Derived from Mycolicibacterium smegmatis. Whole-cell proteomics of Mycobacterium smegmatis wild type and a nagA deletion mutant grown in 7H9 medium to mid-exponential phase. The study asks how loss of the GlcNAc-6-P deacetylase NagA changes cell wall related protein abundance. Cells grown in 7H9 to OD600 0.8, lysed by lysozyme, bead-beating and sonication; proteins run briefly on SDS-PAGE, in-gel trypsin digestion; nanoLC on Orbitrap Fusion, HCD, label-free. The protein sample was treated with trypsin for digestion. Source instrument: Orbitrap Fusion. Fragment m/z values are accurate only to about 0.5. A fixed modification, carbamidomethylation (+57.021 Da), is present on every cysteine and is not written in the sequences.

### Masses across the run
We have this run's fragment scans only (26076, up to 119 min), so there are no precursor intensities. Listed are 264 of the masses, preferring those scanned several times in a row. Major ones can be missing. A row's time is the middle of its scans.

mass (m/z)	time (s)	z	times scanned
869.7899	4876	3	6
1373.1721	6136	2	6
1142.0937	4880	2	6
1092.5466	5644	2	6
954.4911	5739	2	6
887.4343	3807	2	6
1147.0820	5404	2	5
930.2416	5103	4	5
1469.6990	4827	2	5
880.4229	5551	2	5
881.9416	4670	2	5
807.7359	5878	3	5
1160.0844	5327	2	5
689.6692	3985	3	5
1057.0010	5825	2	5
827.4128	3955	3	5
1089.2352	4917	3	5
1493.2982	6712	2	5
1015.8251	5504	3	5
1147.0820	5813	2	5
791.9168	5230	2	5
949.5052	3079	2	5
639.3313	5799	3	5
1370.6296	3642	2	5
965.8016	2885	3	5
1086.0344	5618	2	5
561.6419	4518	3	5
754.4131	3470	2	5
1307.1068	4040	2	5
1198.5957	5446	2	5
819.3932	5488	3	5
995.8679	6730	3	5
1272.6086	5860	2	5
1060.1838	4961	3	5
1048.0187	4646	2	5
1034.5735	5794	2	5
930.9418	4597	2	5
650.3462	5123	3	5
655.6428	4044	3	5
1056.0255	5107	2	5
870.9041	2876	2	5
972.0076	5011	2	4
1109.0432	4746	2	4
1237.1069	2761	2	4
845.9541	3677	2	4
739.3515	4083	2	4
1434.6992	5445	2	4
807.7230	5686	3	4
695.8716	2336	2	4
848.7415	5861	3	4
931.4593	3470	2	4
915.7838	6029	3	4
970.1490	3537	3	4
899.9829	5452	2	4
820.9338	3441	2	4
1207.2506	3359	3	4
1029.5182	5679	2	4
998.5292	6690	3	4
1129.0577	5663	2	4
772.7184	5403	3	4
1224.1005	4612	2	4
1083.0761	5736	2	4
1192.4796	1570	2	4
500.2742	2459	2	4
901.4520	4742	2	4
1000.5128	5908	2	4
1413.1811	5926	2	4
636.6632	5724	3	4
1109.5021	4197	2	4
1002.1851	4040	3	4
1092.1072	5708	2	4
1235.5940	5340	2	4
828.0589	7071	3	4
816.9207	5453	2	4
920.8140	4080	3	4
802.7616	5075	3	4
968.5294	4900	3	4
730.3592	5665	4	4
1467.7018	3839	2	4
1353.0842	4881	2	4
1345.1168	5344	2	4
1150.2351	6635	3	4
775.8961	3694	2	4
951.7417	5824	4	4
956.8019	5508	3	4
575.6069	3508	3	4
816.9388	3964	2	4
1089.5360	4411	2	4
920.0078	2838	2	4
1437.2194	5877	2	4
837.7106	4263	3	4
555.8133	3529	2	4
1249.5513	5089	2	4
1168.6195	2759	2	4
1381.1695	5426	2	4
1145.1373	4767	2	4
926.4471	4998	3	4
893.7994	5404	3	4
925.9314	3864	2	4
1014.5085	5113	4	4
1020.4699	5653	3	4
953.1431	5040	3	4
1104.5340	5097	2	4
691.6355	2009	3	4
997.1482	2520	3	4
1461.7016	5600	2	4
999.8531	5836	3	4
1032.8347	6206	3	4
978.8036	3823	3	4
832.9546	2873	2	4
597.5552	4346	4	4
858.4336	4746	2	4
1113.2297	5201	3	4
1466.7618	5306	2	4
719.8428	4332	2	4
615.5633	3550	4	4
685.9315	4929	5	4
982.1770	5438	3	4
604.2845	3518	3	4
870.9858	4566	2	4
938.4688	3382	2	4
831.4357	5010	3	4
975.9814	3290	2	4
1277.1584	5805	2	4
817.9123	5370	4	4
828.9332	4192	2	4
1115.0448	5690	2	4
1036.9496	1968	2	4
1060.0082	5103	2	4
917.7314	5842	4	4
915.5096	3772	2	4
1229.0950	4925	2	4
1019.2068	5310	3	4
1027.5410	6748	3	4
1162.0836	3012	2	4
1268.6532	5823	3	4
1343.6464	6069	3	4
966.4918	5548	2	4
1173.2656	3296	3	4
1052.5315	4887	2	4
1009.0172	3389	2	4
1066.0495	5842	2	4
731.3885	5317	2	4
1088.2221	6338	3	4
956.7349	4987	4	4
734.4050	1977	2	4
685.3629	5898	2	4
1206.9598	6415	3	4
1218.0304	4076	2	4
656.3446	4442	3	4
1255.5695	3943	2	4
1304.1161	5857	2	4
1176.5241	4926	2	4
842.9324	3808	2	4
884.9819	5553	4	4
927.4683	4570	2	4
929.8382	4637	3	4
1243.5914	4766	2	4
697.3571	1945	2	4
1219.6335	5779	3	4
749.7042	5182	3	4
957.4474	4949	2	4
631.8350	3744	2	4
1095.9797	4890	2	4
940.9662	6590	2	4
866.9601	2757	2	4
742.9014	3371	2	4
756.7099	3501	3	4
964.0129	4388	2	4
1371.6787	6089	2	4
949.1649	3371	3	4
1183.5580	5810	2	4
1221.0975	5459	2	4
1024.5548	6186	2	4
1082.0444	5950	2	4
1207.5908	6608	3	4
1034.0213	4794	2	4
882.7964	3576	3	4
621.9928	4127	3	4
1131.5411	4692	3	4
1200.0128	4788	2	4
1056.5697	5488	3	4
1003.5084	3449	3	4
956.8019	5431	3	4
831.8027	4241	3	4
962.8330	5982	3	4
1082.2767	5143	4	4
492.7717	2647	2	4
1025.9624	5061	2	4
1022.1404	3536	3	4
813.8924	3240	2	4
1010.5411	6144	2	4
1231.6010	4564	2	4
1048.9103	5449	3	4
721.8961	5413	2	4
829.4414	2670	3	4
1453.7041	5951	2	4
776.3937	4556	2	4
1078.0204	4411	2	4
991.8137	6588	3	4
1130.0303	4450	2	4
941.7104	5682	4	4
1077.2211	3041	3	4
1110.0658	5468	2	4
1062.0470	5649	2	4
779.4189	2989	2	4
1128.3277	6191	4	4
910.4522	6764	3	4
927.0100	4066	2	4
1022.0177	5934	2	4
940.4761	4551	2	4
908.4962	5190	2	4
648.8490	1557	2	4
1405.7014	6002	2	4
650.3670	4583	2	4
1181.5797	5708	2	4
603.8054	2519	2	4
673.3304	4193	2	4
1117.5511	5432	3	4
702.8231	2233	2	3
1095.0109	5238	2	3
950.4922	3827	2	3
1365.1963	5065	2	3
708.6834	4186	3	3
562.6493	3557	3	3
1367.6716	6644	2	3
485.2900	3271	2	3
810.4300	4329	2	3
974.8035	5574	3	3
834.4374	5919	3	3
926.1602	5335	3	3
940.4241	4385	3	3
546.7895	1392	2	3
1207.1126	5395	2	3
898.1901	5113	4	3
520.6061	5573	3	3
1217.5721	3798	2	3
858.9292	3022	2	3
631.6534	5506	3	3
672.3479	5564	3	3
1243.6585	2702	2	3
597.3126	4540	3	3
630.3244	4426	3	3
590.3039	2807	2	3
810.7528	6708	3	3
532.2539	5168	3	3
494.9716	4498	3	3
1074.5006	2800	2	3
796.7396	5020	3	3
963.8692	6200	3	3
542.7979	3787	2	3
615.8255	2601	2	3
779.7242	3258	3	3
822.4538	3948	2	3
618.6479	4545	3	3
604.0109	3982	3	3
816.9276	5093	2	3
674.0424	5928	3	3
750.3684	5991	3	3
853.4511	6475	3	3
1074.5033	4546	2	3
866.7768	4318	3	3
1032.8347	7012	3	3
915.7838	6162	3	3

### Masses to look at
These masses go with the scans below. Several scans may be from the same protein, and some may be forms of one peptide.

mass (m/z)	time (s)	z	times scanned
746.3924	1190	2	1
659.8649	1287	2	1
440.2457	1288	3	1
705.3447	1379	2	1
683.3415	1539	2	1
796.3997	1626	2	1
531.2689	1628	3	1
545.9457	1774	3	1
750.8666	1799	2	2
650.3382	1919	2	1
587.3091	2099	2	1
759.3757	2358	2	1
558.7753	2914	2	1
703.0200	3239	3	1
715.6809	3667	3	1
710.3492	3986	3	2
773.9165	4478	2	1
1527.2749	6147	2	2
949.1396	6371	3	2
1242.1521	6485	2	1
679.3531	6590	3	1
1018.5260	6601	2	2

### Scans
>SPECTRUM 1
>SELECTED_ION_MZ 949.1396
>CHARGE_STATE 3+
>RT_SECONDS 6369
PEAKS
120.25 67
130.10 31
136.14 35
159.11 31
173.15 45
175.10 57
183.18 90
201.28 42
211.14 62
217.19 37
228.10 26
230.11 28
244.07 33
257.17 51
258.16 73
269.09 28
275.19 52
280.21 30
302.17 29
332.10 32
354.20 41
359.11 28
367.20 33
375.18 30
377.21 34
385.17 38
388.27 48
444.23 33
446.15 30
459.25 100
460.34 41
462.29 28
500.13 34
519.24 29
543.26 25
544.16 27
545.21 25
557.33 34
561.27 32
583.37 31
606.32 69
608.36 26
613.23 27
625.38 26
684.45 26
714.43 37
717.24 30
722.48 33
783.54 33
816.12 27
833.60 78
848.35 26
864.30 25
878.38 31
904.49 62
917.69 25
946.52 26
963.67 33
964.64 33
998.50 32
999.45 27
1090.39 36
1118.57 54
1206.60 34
Best candidate: VTPIYANASFVFNDTDDAANLFALQK [90%]
Protein: O-acetylhomoserine/O-acetylserine sulfhydrylase (MSMEI_0232, I7FCS7)
Fragment ions: 459.25 -> y4, 833.60 -> y7, 606.32 -> y5, 120.25 -> Imm-F, 904.49 -> y8, 275.19 -> y2, 257.17 -> y2-H2O, 388.27 -> y3, 173.15 -> a2, 460.34 -> y4 isotope, 136.14 -> Imm-Y, 878.38 -> b16^2, 230.11 -> y4^2

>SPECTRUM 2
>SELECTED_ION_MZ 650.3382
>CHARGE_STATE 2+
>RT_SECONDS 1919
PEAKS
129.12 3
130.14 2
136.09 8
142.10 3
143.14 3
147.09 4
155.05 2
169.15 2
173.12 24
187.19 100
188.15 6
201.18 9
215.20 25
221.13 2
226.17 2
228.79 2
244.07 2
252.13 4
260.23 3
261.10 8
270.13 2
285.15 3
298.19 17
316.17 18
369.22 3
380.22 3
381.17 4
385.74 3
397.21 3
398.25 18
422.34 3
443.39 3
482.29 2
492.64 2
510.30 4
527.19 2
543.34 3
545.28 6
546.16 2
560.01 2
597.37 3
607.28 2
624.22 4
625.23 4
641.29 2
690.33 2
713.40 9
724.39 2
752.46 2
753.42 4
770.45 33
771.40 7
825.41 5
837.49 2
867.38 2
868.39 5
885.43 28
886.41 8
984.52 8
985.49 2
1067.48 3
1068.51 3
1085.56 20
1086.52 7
Best candidate: TITVDGPAFHNK [99%]
Protein: Methylmalonyl-CoA mutase small subunit (mutA, A0QX35)
Fragment ions: 187.19 -> a2, 770.45 -> y7, 885.43 -> y8, 215.20 -> b2, 1085.56 -> y10, 316.17 -> b3, 398.25 -> y3, 298.19 -> b3-H2O, 713.40 -> y6, 984.52 -> y9, 886.41 -> y8 isotope, 261.10 -> y2, 1086.52 -> y10 isotope, 771.40 -> y7 isotope, 545.28 -> y4, 868.39 -> y8-NH3, 147.09 -> y1, 753.42 -> y7-NH3, 381.17 -> y3-NH3, 380.22 -> y3-H2O, 1068.51 -> y10-NH3, 385.74 -> y7^2, 397.21 -> b4-H2O, 543.34 -> y10^2, 129.12 -> y1-H2O, 1067.48 -> y10-H2O, 985.49 -> y9 isotope, 546.16 -> y4 isotope, 867.38 -> y8-H2O, 527.19 -> y4-H2O

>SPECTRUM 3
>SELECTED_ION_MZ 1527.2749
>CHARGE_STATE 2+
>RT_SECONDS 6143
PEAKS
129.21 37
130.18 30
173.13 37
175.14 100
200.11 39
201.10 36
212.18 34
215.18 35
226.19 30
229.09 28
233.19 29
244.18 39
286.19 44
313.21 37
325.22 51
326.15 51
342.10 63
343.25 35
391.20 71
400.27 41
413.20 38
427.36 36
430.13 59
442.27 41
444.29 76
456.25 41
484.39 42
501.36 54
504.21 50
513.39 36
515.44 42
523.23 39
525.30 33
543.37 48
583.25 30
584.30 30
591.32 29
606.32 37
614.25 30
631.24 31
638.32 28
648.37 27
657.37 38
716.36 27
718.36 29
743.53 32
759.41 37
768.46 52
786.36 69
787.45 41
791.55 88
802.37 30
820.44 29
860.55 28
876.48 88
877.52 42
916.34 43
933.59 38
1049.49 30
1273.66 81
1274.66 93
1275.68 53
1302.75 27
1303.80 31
Best candidate: TAITGVNEFPNLSEPPLPQGDSALTSIER [90%]
Protein: Methylmalonyl-CoA mutase small subunit (mutA, A0QX35)
Fragment ions: 175.14 -> y1, 876.48 -> y8, 1273.66 -> y12, 444.29 -> b5, 786.36 -> b8, 504.21 -> y4, 543.37 -> b6, 286.19 -> b3, 877.52 -> y8 isotope, 787.45 -> b8 isotope, 933.59 -> b9, 657.37 -> b7, 173.13 -> b2, 525.30 -> b6-H2O, 718.36 -> y6

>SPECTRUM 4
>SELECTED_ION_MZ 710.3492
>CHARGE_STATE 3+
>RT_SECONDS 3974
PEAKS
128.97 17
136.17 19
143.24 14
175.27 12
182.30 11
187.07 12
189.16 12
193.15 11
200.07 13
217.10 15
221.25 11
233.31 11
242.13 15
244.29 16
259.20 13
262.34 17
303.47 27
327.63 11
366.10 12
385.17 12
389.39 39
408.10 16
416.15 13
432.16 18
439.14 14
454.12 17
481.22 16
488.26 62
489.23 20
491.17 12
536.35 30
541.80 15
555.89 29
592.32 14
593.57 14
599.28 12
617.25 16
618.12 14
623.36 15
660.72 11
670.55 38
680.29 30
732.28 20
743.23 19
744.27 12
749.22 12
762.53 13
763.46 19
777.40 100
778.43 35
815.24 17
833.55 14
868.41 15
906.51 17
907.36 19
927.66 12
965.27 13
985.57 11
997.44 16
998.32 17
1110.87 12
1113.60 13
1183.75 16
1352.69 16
Best candidate: MGQSDIHVELLEPGSPTYR [99%]
Protein: L-threonine dehydratase (ilvA, I7FDH8)
Fragment ions: 777.40 -> y7, 389.39 -> y7^2, 778.43 -> y7 isotope, 536.35 -> y4, 680.29 -> y6, 555.89 -> b10^2, 907.36 -> y16^2, 136.17 -> Imm-Y, 906.51 -> y8, 997.44 -> b9, 1352.69 -> b12, 868.41 -> b8, 623.36 -> y5, 439.14 -> y3, 175.27 -> y1, 189.16 -> b2, 385.17 -> b7^2

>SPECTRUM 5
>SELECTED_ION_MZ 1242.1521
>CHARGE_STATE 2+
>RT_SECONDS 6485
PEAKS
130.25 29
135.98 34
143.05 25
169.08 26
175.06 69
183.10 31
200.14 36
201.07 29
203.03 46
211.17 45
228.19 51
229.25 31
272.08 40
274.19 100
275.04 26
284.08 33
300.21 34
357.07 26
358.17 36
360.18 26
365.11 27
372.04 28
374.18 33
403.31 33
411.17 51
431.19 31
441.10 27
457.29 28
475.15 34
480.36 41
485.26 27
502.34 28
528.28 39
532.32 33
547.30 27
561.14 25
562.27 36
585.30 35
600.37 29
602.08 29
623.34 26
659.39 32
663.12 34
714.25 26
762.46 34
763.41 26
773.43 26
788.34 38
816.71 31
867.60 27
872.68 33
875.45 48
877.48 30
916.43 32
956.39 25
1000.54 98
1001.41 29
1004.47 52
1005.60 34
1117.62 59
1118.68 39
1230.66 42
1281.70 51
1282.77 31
Best candidate: PLYTALDALDEPALPGQWPFIR [90%]
Protein: Methylmalonyl-CoA mutase small subunit (mutA, A0QX35)
Fragment ions: 1000.54 -> y8, 175.06 -> y1, 1281.70 -> y11, 211.17 -> b2, 528.28 -> b5-H2O, 135.98 -> Imm-Y, 475.15 -> b4, 374.18 -> b3, 532.32 -> y4, 659.39 -> b6, 183.10 -> a2, 1282.77 -> y11 isotope, 1001.41 -> y8 isotope, 457.29 -> b4-H2O

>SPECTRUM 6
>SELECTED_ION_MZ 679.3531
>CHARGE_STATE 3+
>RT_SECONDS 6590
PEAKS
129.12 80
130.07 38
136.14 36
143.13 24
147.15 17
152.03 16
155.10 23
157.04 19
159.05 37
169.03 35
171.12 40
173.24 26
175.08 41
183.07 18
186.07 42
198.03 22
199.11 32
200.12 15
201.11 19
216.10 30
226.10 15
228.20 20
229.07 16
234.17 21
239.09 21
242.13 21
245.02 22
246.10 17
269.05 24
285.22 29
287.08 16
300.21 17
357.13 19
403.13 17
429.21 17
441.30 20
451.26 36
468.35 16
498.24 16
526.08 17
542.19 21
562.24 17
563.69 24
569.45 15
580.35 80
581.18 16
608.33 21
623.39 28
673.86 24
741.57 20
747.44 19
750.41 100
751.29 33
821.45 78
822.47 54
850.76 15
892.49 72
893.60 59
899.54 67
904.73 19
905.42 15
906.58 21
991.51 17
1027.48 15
Best candidate: GASASWELAATVAAAVEYLR [99%]
Protein: Methylmalonyl-CoA mutase small subunit (mutA, A0QX35)
Fragment ions: 750.41 -> y6, 129.12 -> b2, 580.35 -> y4, 821.45 -> y7, 892.49 -> y8, 175.08 -> y1, 159.05 -> Imm-W, 136.14 -> Imm-Y, 451.26 -> y3, 751.29 -> y6 isotope, 216.10 -> b3, 608.33 -> b13^2, 542.19 -> b6-H2O, 991.51 -> y9, 287.08 -> b4, 581.18 -> y4 isotope, 1027.48 -> b11-H2O, 226.10 -> y3^2

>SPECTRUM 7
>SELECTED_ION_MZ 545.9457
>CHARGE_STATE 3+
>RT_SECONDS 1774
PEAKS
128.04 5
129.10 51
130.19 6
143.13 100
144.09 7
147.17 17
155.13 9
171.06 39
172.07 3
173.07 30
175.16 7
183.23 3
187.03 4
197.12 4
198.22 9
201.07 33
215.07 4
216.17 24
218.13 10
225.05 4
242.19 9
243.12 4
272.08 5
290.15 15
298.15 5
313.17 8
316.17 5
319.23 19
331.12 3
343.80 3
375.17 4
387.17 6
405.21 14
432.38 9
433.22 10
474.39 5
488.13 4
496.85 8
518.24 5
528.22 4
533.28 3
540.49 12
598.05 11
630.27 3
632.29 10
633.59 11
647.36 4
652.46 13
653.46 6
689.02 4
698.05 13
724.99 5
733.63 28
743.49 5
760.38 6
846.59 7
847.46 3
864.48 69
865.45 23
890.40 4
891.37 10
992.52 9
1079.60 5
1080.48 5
Best candidate: AVAEADSKPDGYLTAK [99%]
Protein: Methylmalonyl-CoA mutase small subunit (mutA, A0QX35)
Fragment ions: 143.13 -> a2, 864.48 -> y8, 129.10 -> y1-H2O, 171.06 -> b2, 201.07 -> y2-NH3, 733.63 -> y14^2, 865.45 -> y8 isotope, 319.23 -> y3, 147.17 -> y1, 652.46 -> y6, 698.05 -> y13^2, 540.49 -> y10^2, 633.59 -> y12^2, 598.05 -> y11^2, 218.13 -> y2, 433.22 -> y8^2, 242.19 -> b3, 432.38 -> y4, 992.52 -> y9, 496.85 -> y9^2, 653.46 -> y6 isotope, 1079.60 -> y10

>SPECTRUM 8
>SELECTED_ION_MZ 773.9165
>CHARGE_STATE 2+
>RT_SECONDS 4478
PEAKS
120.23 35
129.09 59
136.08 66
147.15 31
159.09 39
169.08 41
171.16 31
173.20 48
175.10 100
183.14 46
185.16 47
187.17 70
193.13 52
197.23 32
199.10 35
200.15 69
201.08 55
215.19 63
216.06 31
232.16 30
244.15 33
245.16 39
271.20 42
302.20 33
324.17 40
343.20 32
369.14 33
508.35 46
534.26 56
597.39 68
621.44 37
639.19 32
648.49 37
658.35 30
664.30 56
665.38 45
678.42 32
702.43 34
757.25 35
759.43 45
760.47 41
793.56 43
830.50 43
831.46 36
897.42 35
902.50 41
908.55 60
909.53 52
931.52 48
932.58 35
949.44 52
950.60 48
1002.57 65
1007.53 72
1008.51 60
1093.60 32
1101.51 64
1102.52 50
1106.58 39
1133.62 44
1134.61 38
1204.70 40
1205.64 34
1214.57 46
Best candidate: TLQAMATAGVVDTLR [99%]
Protein: Ferric uptake regulation protein (MSMEG_4487, A0R0S1)
Fragment ions: 175.10 -> y1, 187.17 -> a2, 1002.57 -> y10, 215.19 -> b2, 931.52 -> y9, 759.43 -> y7, 1133.62 -> y11, 830.50 -> y8, 1204.70 -> y12, 1134.61 -> y11 isotope, 932.58 -> y9 isotope, 702.43 -> y6, 1205.64 -> y12 isotope, 343.20 -> b3

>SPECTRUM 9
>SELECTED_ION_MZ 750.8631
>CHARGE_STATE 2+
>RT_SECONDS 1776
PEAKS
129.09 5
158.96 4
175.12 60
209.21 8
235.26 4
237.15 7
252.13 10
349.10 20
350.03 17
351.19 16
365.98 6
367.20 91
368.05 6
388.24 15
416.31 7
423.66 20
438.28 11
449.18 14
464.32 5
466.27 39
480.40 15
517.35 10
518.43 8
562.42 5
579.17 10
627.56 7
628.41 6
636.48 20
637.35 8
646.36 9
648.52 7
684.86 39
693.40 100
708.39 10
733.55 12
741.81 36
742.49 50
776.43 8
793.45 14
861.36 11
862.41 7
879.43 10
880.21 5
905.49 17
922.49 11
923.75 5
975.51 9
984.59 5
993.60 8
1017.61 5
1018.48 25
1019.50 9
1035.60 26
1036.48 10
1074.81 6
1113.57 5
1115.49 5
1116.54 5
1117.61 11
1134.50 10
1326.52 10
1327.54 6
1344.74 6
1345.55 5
Best candidate: DNHVIEFEEGRR [99%]
Protein: Transcriptional regulator, TetR family protein (MSMEG_0859, A0QQS3)
Fragment ions: 693.40 -> y11^2, 367.20 -> b3, 175.12 -> y1, 466.27 -> b4, 741.81 -> prec-H2O^2, 1035.60 -> y8, 1018.48 -> y8-NH3, 349.10 -> b3-H2O, 636.48 -> y10^2, 905.49 -> y7-NH3, 388.24 -> y3, 793.45 -> y6, 449.18 -> b4-NH3, 438.28 -> a4, 922.49 -> y7, 1117.61 -> y9-NH3, 1036.48 -> y8 isotope, 517.35 -> y4, 708.39 -> b6, 1134.50 -> y9, 1326.52 -> b11, 646.36 -> y5, 1019.50 -> y8-NH3 isotope, 776.43 -> y6-NH3, 627.56 -> y10-H2O^2, 368.05 -> b3 isotope, 1327.54 -> b11 isotope, 984.59 -> b8, 1116.54 -> y9-H2O, 562.42 -> b5-NH3, 1113.57 -> b9, 1017.61 -> y8-H2O

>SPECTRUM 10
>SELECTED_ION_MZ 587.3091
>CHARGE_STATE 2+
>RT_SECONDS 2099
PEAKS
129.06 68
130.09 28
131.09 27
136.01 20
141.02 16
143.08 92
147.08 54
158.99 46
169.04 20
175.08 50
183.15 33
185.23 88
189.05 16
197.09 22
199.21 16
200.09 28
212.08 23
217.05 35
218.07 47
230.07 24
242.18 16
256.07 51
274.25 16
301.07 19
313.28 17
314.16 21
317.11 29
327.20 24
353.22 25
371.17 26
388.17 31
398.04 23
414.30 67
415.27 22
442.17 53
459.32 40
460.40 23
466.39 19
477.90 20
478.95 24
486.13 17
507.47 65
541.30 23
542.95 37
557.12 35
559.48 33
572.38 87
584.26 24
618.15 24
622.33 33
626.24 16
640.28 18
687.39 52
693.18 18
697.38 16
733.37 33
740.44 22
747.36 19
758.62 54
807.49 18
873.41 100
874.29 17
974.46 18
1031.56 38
Best candidate: AAGTDADLAAVAK [99%]
Protein: Methylmalonyl-CoA mutase small subunit (mutA, A0QX35)
Fragment ions: 873.41 -> y9, 143.08 -> b2, 572.38 -> y6, 129.06 -> y1-H2O, 758.62 -> y8, 147.08 -> y1, 687.39 -> y7, 218.07 -> y2, 459.32 -> y5, 1031.56 -> y11, 388.17 -> y4, 317.11 -> y3, 200.09 -> b3, 584.26 -> b7-H2O, 740.44 -> y8-H2O, 301.07 -> b4, 974.46 -> y10, 874.29 -> y9 isotope, 697.38 -> b8-H2O

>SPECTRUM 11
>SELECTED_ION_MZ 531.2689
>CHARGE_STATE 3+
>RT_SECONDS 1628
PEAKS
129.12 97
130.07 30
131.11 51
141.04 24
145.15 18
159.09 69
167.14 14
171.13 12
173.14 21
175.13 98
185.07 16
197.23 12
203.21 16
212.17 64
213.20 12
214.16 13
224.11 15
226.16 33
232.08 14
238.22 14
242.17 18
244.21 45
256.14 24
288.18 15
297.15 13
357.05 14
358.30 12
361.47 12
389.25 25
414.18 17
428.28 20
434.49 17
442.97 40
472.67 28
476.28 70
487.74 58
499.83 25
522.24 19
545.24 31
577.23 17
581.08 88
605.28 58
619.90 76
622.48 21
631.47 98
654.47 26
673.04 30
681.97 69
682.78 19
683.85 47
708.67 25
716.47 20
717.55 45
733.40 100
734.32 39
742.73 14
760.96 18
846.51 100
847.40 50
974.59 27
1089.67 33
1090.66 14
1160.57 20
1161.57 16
Best candidate: ASATTADKLQESVDR [99%]
Protein: Transcriptional regulator, TetR family protein (MSMEG_0859, A0QQS3)
Fragment ions: 733.40 -> y6, 846.51 -> y7, 175.13 -> y1, 631.47 -> y11^2, 581.08 -> y10^2, 476.28 -> y4, 159.09 -> b2, 681.97 -> y12^2, 212.17 -> b3-H2O, 487.74 -> y8^2, 605.28 -> y5, 131.11 -> a2, 847.40 -> y7 isotope, 717.55 -> y13^2, 734.32 -> y6 isotope, 1089.67 -> y9, 545.24 -> y9^2, 673.04 -> y12-H2O^2, 974.59 -> y8, 389.25 -> y3, 141.04 -> b2-H2O, 622.48 -> y11-H2O^2, 1160.57 -> y10, 760.96 -> y14^2, 414.18 -> b5-H2O, 1161.57 -> y10 isotope, 1090.66 -> y9 isotope

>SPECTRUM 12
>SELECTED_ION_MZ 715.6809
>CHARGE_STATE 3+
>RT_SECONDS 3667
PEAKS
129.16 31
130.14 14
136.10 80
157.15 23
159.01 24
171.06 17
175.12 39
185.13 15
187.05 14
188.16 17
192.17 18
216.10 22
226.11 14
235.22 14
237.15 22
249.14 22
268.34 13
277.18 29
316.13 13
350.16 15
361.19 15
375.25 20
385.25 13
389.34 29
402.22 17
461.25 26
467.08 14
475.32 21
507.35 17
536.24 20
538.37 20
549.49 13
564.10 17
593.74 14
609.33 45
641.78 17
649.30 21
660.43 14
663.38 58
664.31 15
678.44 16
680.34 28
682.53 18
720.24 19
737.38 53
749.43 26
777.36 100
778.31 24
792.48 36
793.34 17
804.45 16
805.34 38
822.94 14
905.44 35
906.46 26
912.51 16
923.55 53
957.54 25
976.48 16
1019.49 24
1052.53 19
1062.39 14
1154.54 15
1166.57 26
Relative to scan 4, this peptide measures about 16.00 Da heavier. Recurring here: scan 4's y1, y4, y6, y7, y7^2 and y8. Shifted by that mass, divided by the ion's charge: scan 4's b10^2 to 564.10.
Best candidate: M(ox)GQSDIHVELLEPGSPTYR [90%]
Protein: L-threonine dehydratase (ilvA, I7FDH8)
Fragment ions: 777.36 -> y7, 136.10 -> Imm-Y, 175.12 -> y1, 805.34 -> b15^2, 389.34 -> y7^2, 680.34 -> y6, 749.43 -> y13^2, 906.46 -> y8, 1019.49 -> y9, 778.31 -> y7 isotope, 157.15 -> y1-H2O, 536.24 -> y4, 564.10 -> b10^2, 402.22 -> b4-H2O, 507.35 -> b9^2, 187.05 -> b2-H2O, 316.13 -> b3-NH3

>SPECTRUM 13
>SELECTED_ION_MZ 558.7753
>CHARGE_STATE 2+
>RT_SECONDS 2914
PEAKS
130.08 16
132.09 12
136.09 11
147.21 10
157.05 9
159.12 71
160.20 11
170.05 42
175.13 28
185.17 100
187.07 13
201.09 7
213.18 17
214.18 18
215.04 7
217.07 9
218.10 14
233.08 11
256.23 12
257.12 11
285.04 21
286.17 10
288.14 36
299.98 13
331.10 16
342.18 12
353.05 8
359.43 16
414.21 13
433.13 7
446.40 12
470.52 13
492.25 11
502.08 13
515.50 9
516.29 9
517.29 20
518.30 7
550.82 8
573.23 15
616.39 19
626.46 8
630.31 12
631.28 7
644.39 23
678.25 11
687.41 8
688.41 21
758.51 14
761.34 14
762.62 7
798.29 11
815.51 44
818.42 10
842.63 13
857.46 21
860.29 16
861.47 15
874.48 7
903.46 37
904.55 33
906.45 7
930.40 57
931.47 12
Best candidate: WDGNENLLR [99%]
Protein: Transcriptional regulator, TetR family protein (MSMEG_0859, A0QQS3)
Fragment ions: 930.40 -> y8, 815.51 -> y7, 288.14 -> y2, 175.13 -> y1, 644.39 -> y5, 331.10 -> a3, 758.51 -> y6, 931.47 -> y8 isotope, 515.50 -> y4, 157.05 -> y1-H2O

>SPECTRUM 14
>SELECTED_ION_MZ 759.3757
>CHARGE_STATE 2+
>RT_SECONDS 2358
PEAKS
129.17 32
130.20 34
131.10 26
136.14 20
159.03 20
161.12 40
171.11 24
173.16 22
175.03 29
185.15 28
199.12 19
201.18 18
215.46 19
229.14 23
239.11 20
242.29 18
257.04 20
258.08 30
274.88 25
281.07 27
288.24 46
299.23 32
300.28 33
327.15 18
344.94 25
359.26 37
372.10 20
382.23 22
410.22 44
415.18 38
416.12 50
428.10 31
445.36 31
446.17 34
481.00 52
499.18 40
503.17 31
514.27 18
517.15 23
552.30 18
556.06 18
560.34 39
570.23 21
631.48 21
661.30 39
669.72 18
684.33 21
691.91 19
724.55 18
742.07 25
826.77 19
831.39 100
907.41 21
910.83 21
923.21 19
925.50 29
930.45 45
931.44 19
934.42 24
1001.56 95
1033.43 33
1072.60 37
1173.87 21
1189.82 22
Best candidate: SAADTAAVAEAGGGLEK [99%]
Protein: Alpha/beta hydrolase fold protein (MSMEI_5075, I7GEY6)
Fragment ions: 831.39 -> y9, 1001.56 -> y11, 416.12 -> y9^2, 930.45 -> y10, 499.18 -> b6-H2O, 560.34 -> y6, 1072.60 -> y12, 446.17 -> b5 or y4, 129.17 -> y1-H2O, 503.17 -> y5, 428.10 -> b5-H2O, 517.15 -> b6, 570.23 -> b7-H2O, 159.03 -> b2, 931.44 -> y10 isotope, 327.15 -> b4-H2O

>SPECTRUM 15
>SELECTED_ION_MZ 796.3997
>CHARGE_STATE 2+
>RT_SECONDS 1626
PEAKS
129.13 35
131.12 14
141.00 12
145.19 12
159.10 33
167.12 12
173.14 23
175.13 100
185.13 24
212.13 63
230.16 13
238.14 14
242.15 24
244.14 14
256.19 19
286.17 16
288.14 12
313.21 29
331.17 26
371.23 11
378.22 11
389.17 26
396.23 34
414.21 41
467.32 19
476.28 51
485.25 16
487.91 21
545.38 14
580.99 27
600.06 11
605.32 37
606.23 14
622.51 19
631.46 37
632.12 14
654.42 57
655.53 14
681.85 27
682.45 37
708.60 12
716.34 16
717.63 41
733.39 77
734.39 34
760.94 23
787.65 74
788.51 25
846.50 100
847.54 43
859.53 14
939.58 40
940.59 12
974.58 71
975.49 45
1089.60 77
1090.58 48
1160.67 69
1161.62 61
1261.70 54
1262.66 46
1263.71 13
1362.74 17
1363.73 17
Same neutral mass as scan 11, in a different charge state and at about the same time. Shared peaks include scan 11's y9, y9^2, y10, y10^2, y11^2, y12^2, y13^2 and y14^2.
Best candidate: ASATTADKLQESVDR [99%]
Protein: Transcriptional regulator, TetR family protein (MSMEG_0859, A0QQS3)
Fragment ions: 846.50 -> y7, 175.13 -> y1, 1089.60 -> y9, 733.39 -> y6, 787.65 -> prec-H2O^2, 974.58 -> y8, 1160.67 -> y10, 212.13 -> b3-H2O, 1161.62 -> y10 isotope, 1261.70 -> y11, 476.28 -> y4, 1090.58 -> y9 isotope, 1262.66 -> y11 isotope, 975.49 -> y8 isotope, 847.54 -> y7 isotope, 414.21 -> b5-H2O, 717.63 -> y13^2, 605.32 -> y5, 631.46 -> y11^2, 734.39 -> y6 isotope, 159.10 -> b2, 313.21 -> b4-H2O, 681.85 -> y12^2, 580.99 -> y10^2, 389.17 -> y3, 331.17 -> b4, 760.94 -> y14^2, 487.91 -> y8^2, 622.51 -> y11-H2O^2, 1363.73 -> y12 isotope, 1362.74 -> y12, 485.25 -> b6-H2O, 716.34 -> y6-NH3, 859.53 -> b9, 131.12 -> a2, 606.23 -> y5 isotope, 545.38 -> y9^2, 230.16 -> b3, 708.60 -> y13-H2O^2, 141.00 -> b2-H2O, 371.23 -> y3-H2O

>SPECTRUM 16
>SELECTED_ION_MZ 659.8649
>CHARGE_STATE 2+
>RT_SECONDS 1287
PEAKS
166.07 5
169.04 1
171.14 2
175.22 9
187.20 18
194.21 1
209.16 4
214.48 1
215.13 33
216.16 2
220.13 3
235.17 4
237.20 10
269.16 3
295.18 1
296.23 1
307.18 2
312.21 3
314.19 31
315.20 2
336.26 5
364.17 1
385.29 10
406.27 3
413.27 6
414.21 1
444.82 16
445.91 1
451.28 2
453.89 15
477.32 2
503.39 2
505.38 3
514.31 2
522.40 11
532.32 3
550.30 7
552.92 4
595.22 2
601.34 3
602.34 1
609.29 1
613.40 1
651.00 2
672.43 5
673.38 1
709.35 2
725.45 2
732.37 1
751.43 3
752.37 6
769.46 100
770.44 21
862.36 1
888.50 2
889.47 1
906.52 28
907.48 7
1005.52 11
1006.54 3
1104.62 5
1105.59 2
Best candidate: TLVVHPASTTHR [99%]
Protein: O-acetylhomoserine/O-acetylserine sulfhydrylase (MSMEI_0232, I7FCS7)
Fragment ions: 769.46 -> y7, 215.13 -> b2, 314.19 -> b3, 906.52 -> y8 or b9, 770.44 -> y7 isotope, 187.20 -> a2, 444.82 -> y8-H2O^2 or b9-H2O^2, 453.89 -> y8^2 or b9^2, 1005.52 -> y9, 522.40 -> a5, 385.29 -> a4 or y7^2, 175.22 -> y1, 550.30 -> b5, 752.37 -> y7-NH3, 672.43 -> y6, 1104.62 -> y10, 552.92 -> y10^2, 601.34 -> y5, 1006.54 -> y9 isotope, 532.32 -> b5-H2O, 751.43 -> y7-H2O, 312.21 -> y2, 1105.59 -> y10 isotope, 514.31 -> y4, 602.34 -> y5 isotope, 673.38 -> y6 isotope

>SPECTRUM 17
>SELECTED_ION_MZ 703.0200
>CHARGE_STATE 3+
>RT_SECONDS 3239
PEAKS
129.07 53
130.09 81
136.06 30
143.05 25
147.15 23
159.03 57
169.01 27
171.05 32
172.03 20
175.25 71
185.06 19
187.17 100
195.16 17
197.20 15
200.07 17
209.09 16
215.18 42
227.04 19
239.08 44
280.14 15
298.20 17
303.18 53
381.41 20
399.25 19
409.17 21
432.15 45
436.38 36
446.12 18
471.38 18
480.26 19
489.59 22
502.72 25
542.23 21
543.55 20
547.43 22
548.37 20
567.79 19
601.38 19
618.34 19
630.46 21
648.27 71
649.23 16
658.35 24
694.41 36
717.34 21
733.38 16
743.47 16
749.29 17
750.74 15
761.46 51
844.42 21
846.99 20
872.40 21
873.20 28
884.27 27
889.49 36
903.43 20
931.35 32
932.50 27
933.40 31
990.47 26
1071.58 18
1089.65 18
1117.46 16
Best candidate: TLVTHTYDWTQLTDEKR [99%]
Protein: Transcriptional regulator, TetR family protein (MSMEG_0859, A0QQS3)
Fragment ions: 187.17 -> a2, 648.27 -> y5, 175.25 -> y1, 159.03 -> Imm-W, 303.18 -> y2, 761.46 -> y6, 432.15 -> y3, 215.18 -> b2, 889.49 -> y7, 931.35 -> b8, 136.06 -> Imm-Y, 990.47 -> y8, 547.43 -> y4, 872.40 -> y7-NH3, 846.99 -> y13^2, 381.41 -> y6^2, 649.23 -> y5 isotope, 1117.46 -> b9, 743.47 -> y6-H2O

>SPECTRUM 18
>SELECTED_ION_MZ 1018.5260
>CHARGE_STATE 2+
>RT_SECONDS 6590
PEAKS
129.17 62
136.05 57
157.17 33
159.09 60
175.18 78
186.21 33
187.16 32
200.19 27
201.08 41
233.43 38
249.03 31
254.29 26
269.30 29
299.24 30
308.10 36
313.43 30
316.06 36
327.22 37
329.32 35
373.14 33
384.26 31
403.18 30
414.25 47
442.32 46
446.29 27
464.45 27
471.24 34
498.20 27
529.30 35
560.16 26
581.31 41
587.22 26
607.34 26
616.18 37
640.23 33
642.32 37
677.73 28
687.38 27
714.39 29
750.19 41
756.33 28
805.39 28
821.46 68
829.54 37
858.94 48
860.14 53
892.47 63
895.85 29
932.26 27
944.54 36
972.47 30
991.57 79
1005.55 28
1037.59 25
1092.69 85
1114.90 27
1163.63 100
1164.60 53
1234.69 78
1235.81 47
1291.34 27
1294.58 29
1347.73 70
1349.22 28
Same neutral mass as scan 6, in a different charge state and at about the same time. Recurring here: that scan's b2, y1, y7, y8 and y9.
Best candidate: GASASWELAATVAAAVEYLR [99%]
Protein: Methylmalonyl-CoA mutase small subunit (mutA, A0QX35)
Fragment ions: 1163.63 -> y11, 1092.69 -> y10, 991.57 -> y9, 1234.69 -> y12, 175.18 -> y1, 1347.73 -> y13, 821.46 -> y7, 892.47 -> y8, 129.17 -> b2, 159.09 -> Imm-W, 136.05 -> Imm-Y, 1164.60 -> y11 isotope, 1235.81 -> y12 isotope, 944.54 -> b10, 157.17 -> y1-H2O, 560.16 -> b6

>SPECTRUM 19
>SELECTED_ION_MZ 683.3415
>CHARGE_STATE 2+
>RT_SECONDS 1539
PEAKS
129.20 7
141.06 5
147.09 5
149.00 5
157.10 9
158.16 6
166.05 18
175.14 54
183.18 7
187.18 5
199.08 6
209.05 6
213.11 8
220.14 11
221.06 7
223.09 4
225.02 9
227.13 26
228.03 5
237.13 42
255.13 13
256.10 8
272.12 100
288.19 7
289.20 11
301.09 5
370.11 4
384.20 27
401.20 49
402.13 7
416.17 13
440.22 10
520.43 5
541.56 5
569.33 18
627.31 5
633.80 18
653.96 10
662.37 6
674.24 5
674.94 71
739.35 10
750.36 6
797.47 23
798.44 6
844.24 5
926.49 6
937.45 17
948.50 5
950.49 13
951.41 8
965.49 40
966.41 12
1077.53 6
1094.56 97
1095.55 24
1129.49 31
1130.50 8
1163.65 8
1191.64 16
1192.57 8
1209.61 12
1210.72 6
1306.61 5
Best candidate: RDPAELGPEPER [99%]
Protein: Methylmalonyl-CoA mutase small subunit (mutA, A0QX35)
Fragment ions: 272.12 -> b2, 1094.56 -> y10, 175.14 -> y1, 401.20 -> y3, 965.49 -> b9, 384.20 -> y3-NH3, 1095.55 -> y10 isotope, 797.47 -> y7, 569.33 -> b5, 937.45 -> a9, 1191.64 -> b11, 255.13 -> b2-NH3, 1209.61 -> y11, 966.41 -> b9 isotope, 440.22 -> b4, 739.35 -> b7, 157.10 -> y1-H2O, 129.20 -> a1, 402.13 -> y3 isotope, 798.44 -> y7 isotope, 926.49 -> y8, 1077.53 -> y10-NH3, 1210.72 -> y11 isotope, 627.31 -> y5, 948.50 -> b9-NH3

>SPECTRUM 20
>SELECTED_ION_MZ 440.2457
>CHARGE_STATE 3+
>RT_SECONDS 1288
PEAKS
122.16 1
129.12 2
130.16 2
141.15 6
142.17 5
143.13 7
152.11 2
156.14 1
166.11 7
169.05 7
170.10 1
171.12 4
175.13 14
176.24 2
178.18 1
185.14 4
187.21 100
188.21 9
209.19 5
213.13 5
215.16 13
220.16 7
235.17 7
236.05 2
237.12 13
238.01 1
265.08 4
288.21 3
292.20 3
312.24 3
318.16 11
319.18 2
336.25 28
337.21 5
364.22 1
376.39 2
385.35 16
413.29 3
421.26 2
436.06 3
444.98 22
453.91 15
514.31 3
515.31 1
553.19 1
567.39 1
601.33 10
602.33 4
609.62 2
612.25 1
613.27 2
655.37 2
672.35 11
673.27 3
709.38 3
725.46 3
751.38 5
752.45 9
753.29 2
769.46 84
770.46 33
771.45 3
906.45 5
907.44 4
The same neutral mass as scan 16, at another charge and at about the same time. Recurring here: scan 16's b2, y1, y2, y4, y5, y6 and y7.
Best candidate: TLVVHPASTTHR [99%]
Protein: O-acetylhomoserine/O-acetylserine sulfhydrylase (MSMEI_0232, I7FCS7)
Fragment ions: 187.21 -> a2, 769.46 -> y7, 770.46 -> y7 isotope, 336.25 -> y9^3, 444.98 -> b9-H2O^2 or y8-H2O^2, 385.35 -> y7^2, 453.91 -> y8^2 or b9^2, 175.13 -> y1, 215.16 -> b2, 672.35 -> y6, 601.33 -> y5, 752.45 -> y7-NH3, 751.38 -> y7-H2O, 602.33 -> y5 isotope, 673.27 -> y6 isotope, 514.31 -> y4, 312.24 -> y2, 753.29 -> y7-NH3 isotope

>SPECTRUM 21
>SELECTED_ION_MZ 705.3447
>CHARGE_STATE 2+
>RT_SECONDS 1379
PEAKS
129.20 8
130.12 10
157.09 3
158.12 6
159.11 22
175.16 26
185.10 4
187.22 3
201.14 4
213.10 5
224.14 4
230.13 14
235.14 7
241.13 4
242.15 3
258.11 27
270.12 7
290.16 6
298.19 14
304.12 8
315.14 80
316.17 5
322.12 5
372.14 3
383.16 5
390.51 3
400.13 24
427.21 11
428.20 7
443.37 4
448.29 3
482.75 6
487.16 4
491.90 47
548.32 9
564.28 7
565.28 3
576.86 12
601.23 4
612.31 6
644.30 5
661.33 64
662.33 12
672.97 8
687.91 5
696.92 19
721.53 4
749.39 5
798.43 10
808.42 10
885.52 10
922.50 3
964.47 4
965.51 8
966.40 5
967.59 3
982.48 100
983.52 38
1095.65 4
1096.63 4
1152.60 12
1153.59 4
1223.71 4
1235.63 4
Best candidate: WAGLPSHPHHDR [99%]
Protein: O-acetylhomoserine/O-acetylserine sulfhydrylase (MSMEI_0232, I7FCS7)
Fragment ions: 982.48 -> y8, 315.14 -> b3, 661.33 -> y5, 491.90 -> y8^2, 258.11 -> b2, 175.16 -> y1, 400.13 -> y6^2 or a4, 230.13 -> a2, 662.33 -> y5 isotope, 576.86 -> y10^2, 1152.60 -> y10, 427.21 -> y3, 885.52 -> y7, 798.43 -> y6, 548.32 -> y9^2, 965.51 -> b9-H2O or y8-NH3, 564.28 -> y4, 612.31 -> b6, 290.16 -> y2, 158.12 -> y1-NH3, 644.30 -> y5-NH3, 749.39 -> b7, 1153.59 -> y10 isotope, 241.13 -> b2-NH3, 964.47 -> y8-H2O, 1235.63 -> b11, 443.37 -> y7^2, 1223.71 -> y11, 1095.65 -> y9, 565.28 -> y4 isotope, 157.09 -> y1-H2O

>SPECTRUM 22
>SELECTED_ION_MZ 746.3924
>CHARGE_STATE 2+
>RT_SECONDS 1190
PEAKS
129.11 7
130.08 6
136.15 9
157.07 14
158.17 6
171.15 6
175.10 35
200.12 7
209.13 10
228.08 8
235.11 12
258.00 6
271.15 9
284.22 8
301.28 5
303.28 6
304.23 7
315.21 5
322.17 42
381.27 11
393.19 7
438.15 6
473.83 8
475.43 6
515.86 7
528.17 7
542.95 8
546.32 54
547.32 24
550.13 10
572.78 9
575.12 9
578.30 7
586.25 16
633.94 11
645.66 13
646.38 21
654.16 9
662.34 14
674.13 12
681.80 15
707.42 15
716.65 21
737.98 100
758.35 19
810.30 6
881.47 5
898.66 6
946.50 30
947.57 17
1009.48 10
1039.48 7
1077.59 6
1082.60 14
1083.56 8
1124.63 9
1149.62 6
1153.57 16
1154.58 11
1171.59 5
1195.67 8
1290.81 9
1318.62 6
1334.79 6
Best candidate: AIHAGQRPDAATGAR [99%]
Protein: O-acetylhomoserine/O-acetylserine sulfhydrylase (MSMEI_0232, I7FCS7)
Fragment ions: 546.32 -> y6, 322.17 -> b3, 175.10 -> y1, 946.50 -> b9, 547.32 -> y6 isotope, 758.35 -> y8, 947.57 -> b9 isotope, 586.25 -> y12^2 or b12-H2O^2, 1153.57 -> y12-NH3, 1082.60 -> y11-NH3, 157.07 -> a2 or y1-H2O, 1154.58 -> y12-NH3 isotope, 228.08 -> y2-H2O, 1083.56 -> y11-NH3 isotope, 578.30 -> b6, 304.23 -> b3-H2O, 393.19 -> b4, 475.43 -> y5, 303.28 -> y3, 1171.59 -> b12-H2O

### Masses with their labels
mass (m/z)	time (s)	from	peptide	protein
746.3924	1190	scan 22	AIHAGQRPDAATGAR	O-acetylhomoserine/O-acetylserine sulfhydrylase (I7FCS7)
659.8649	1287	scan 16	TLVVHPASTTHR	O-acetylhomoserine/O-acetylserine sulfhydrylase (I7FCS7)
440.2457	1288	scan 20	TLVVHPASTTHR	O-acetylhomoserine/O-acetylserine sulfhydrylase (I7FCS7)
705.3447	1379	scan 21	WAGLPSHPHHDR	O-acetylhomoserine/O-acetylserine sulfhydrylase (I7FCS7)
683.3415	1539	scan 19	RDPAELGPEPER	mutA
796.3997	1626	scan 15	ASATTADKLQESVDR	Transcriptional regulator, TetR family protein (A0QQS3)
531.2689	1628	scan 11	ASATTADKLQESVDR	Transcriptional regulator, TetR family protein (A0QQS3)
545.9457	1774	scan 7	AVAEADSKPDGYLTAK	mutA
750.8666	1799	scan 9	DNHVIEFEEGRR	Transcriptional regulator, TetR family protein (A0QQS3)
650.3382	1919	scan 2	TITVDGPAFHNK	mutA
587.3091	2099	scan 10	AAGTDADLAAVAK	mutA
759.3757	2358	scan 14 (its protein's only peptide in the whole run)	SAADTAAVAEAGGGLEK	Alpha/beta hydrolase fold protein (I7GEY6) (rests on one peptide)
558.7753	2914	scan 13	WDGNENLLR	Transcriptional regulator, TetR family protein (A0QQS3)
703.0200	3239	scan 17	TLVTHTYDWTQLTDEKR	Transcriptional regulator, TetR family protein (A0QQS3)
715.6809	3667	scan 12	M(ox)GQSDIHVELLEPGSPTYR	ilvA
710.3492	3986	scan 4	MGQSDIHVELLEPGSPTYR	ilvA
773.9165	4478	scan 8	TLQAMATAGVVDTLR	Ferric uptake regulation protein (A0R0S1)
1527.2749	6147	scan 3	TAITGVNEFPNLSEPPLPQGDSALTSIER	mutA
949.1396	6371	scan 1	VTPIYANASFVFNDTDDAANLFALQK	O-acetylhomoserine/O-acetylserine sulfhydrylase (I7FCS7)
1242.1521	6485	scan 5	PLYTALDALDEPALPGQWPFIR	mutA
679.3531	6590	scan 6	GASASWELAATVAAAVEYLR	mutA
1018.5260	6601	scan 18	GASASWELAATVAAAVEYLR	mutA

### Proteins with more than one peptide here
- Scans 1, 16, 20, 21 and 22: 4 peptides of O-acetylhomoserine/O-acetylserine sulfhydrylase (MSMEI_0232, I7FCS7). These scans cover residues 12-52, 319-330 and 375-386 of its 431 residues.
- Scans 2, 3, 5, 6, 7, 10, 18 and 19: 7 peptides of Methylmalonyl-CoA mutase small subunit (mutA, A0QX35). These scans cover residues 30-41, 55-76, 201-213, 224-255, 450-478 and 592-607 of its 623 residues.
- Scans 9, 11, 13, 15 and 17: 4 peptides of Transcriptional regulator, TetR family protein (MSMEG_0859, A0QQS3). These scans cover residues 223-231, 256-267, 296-312 and 316-330 of its 337 residues.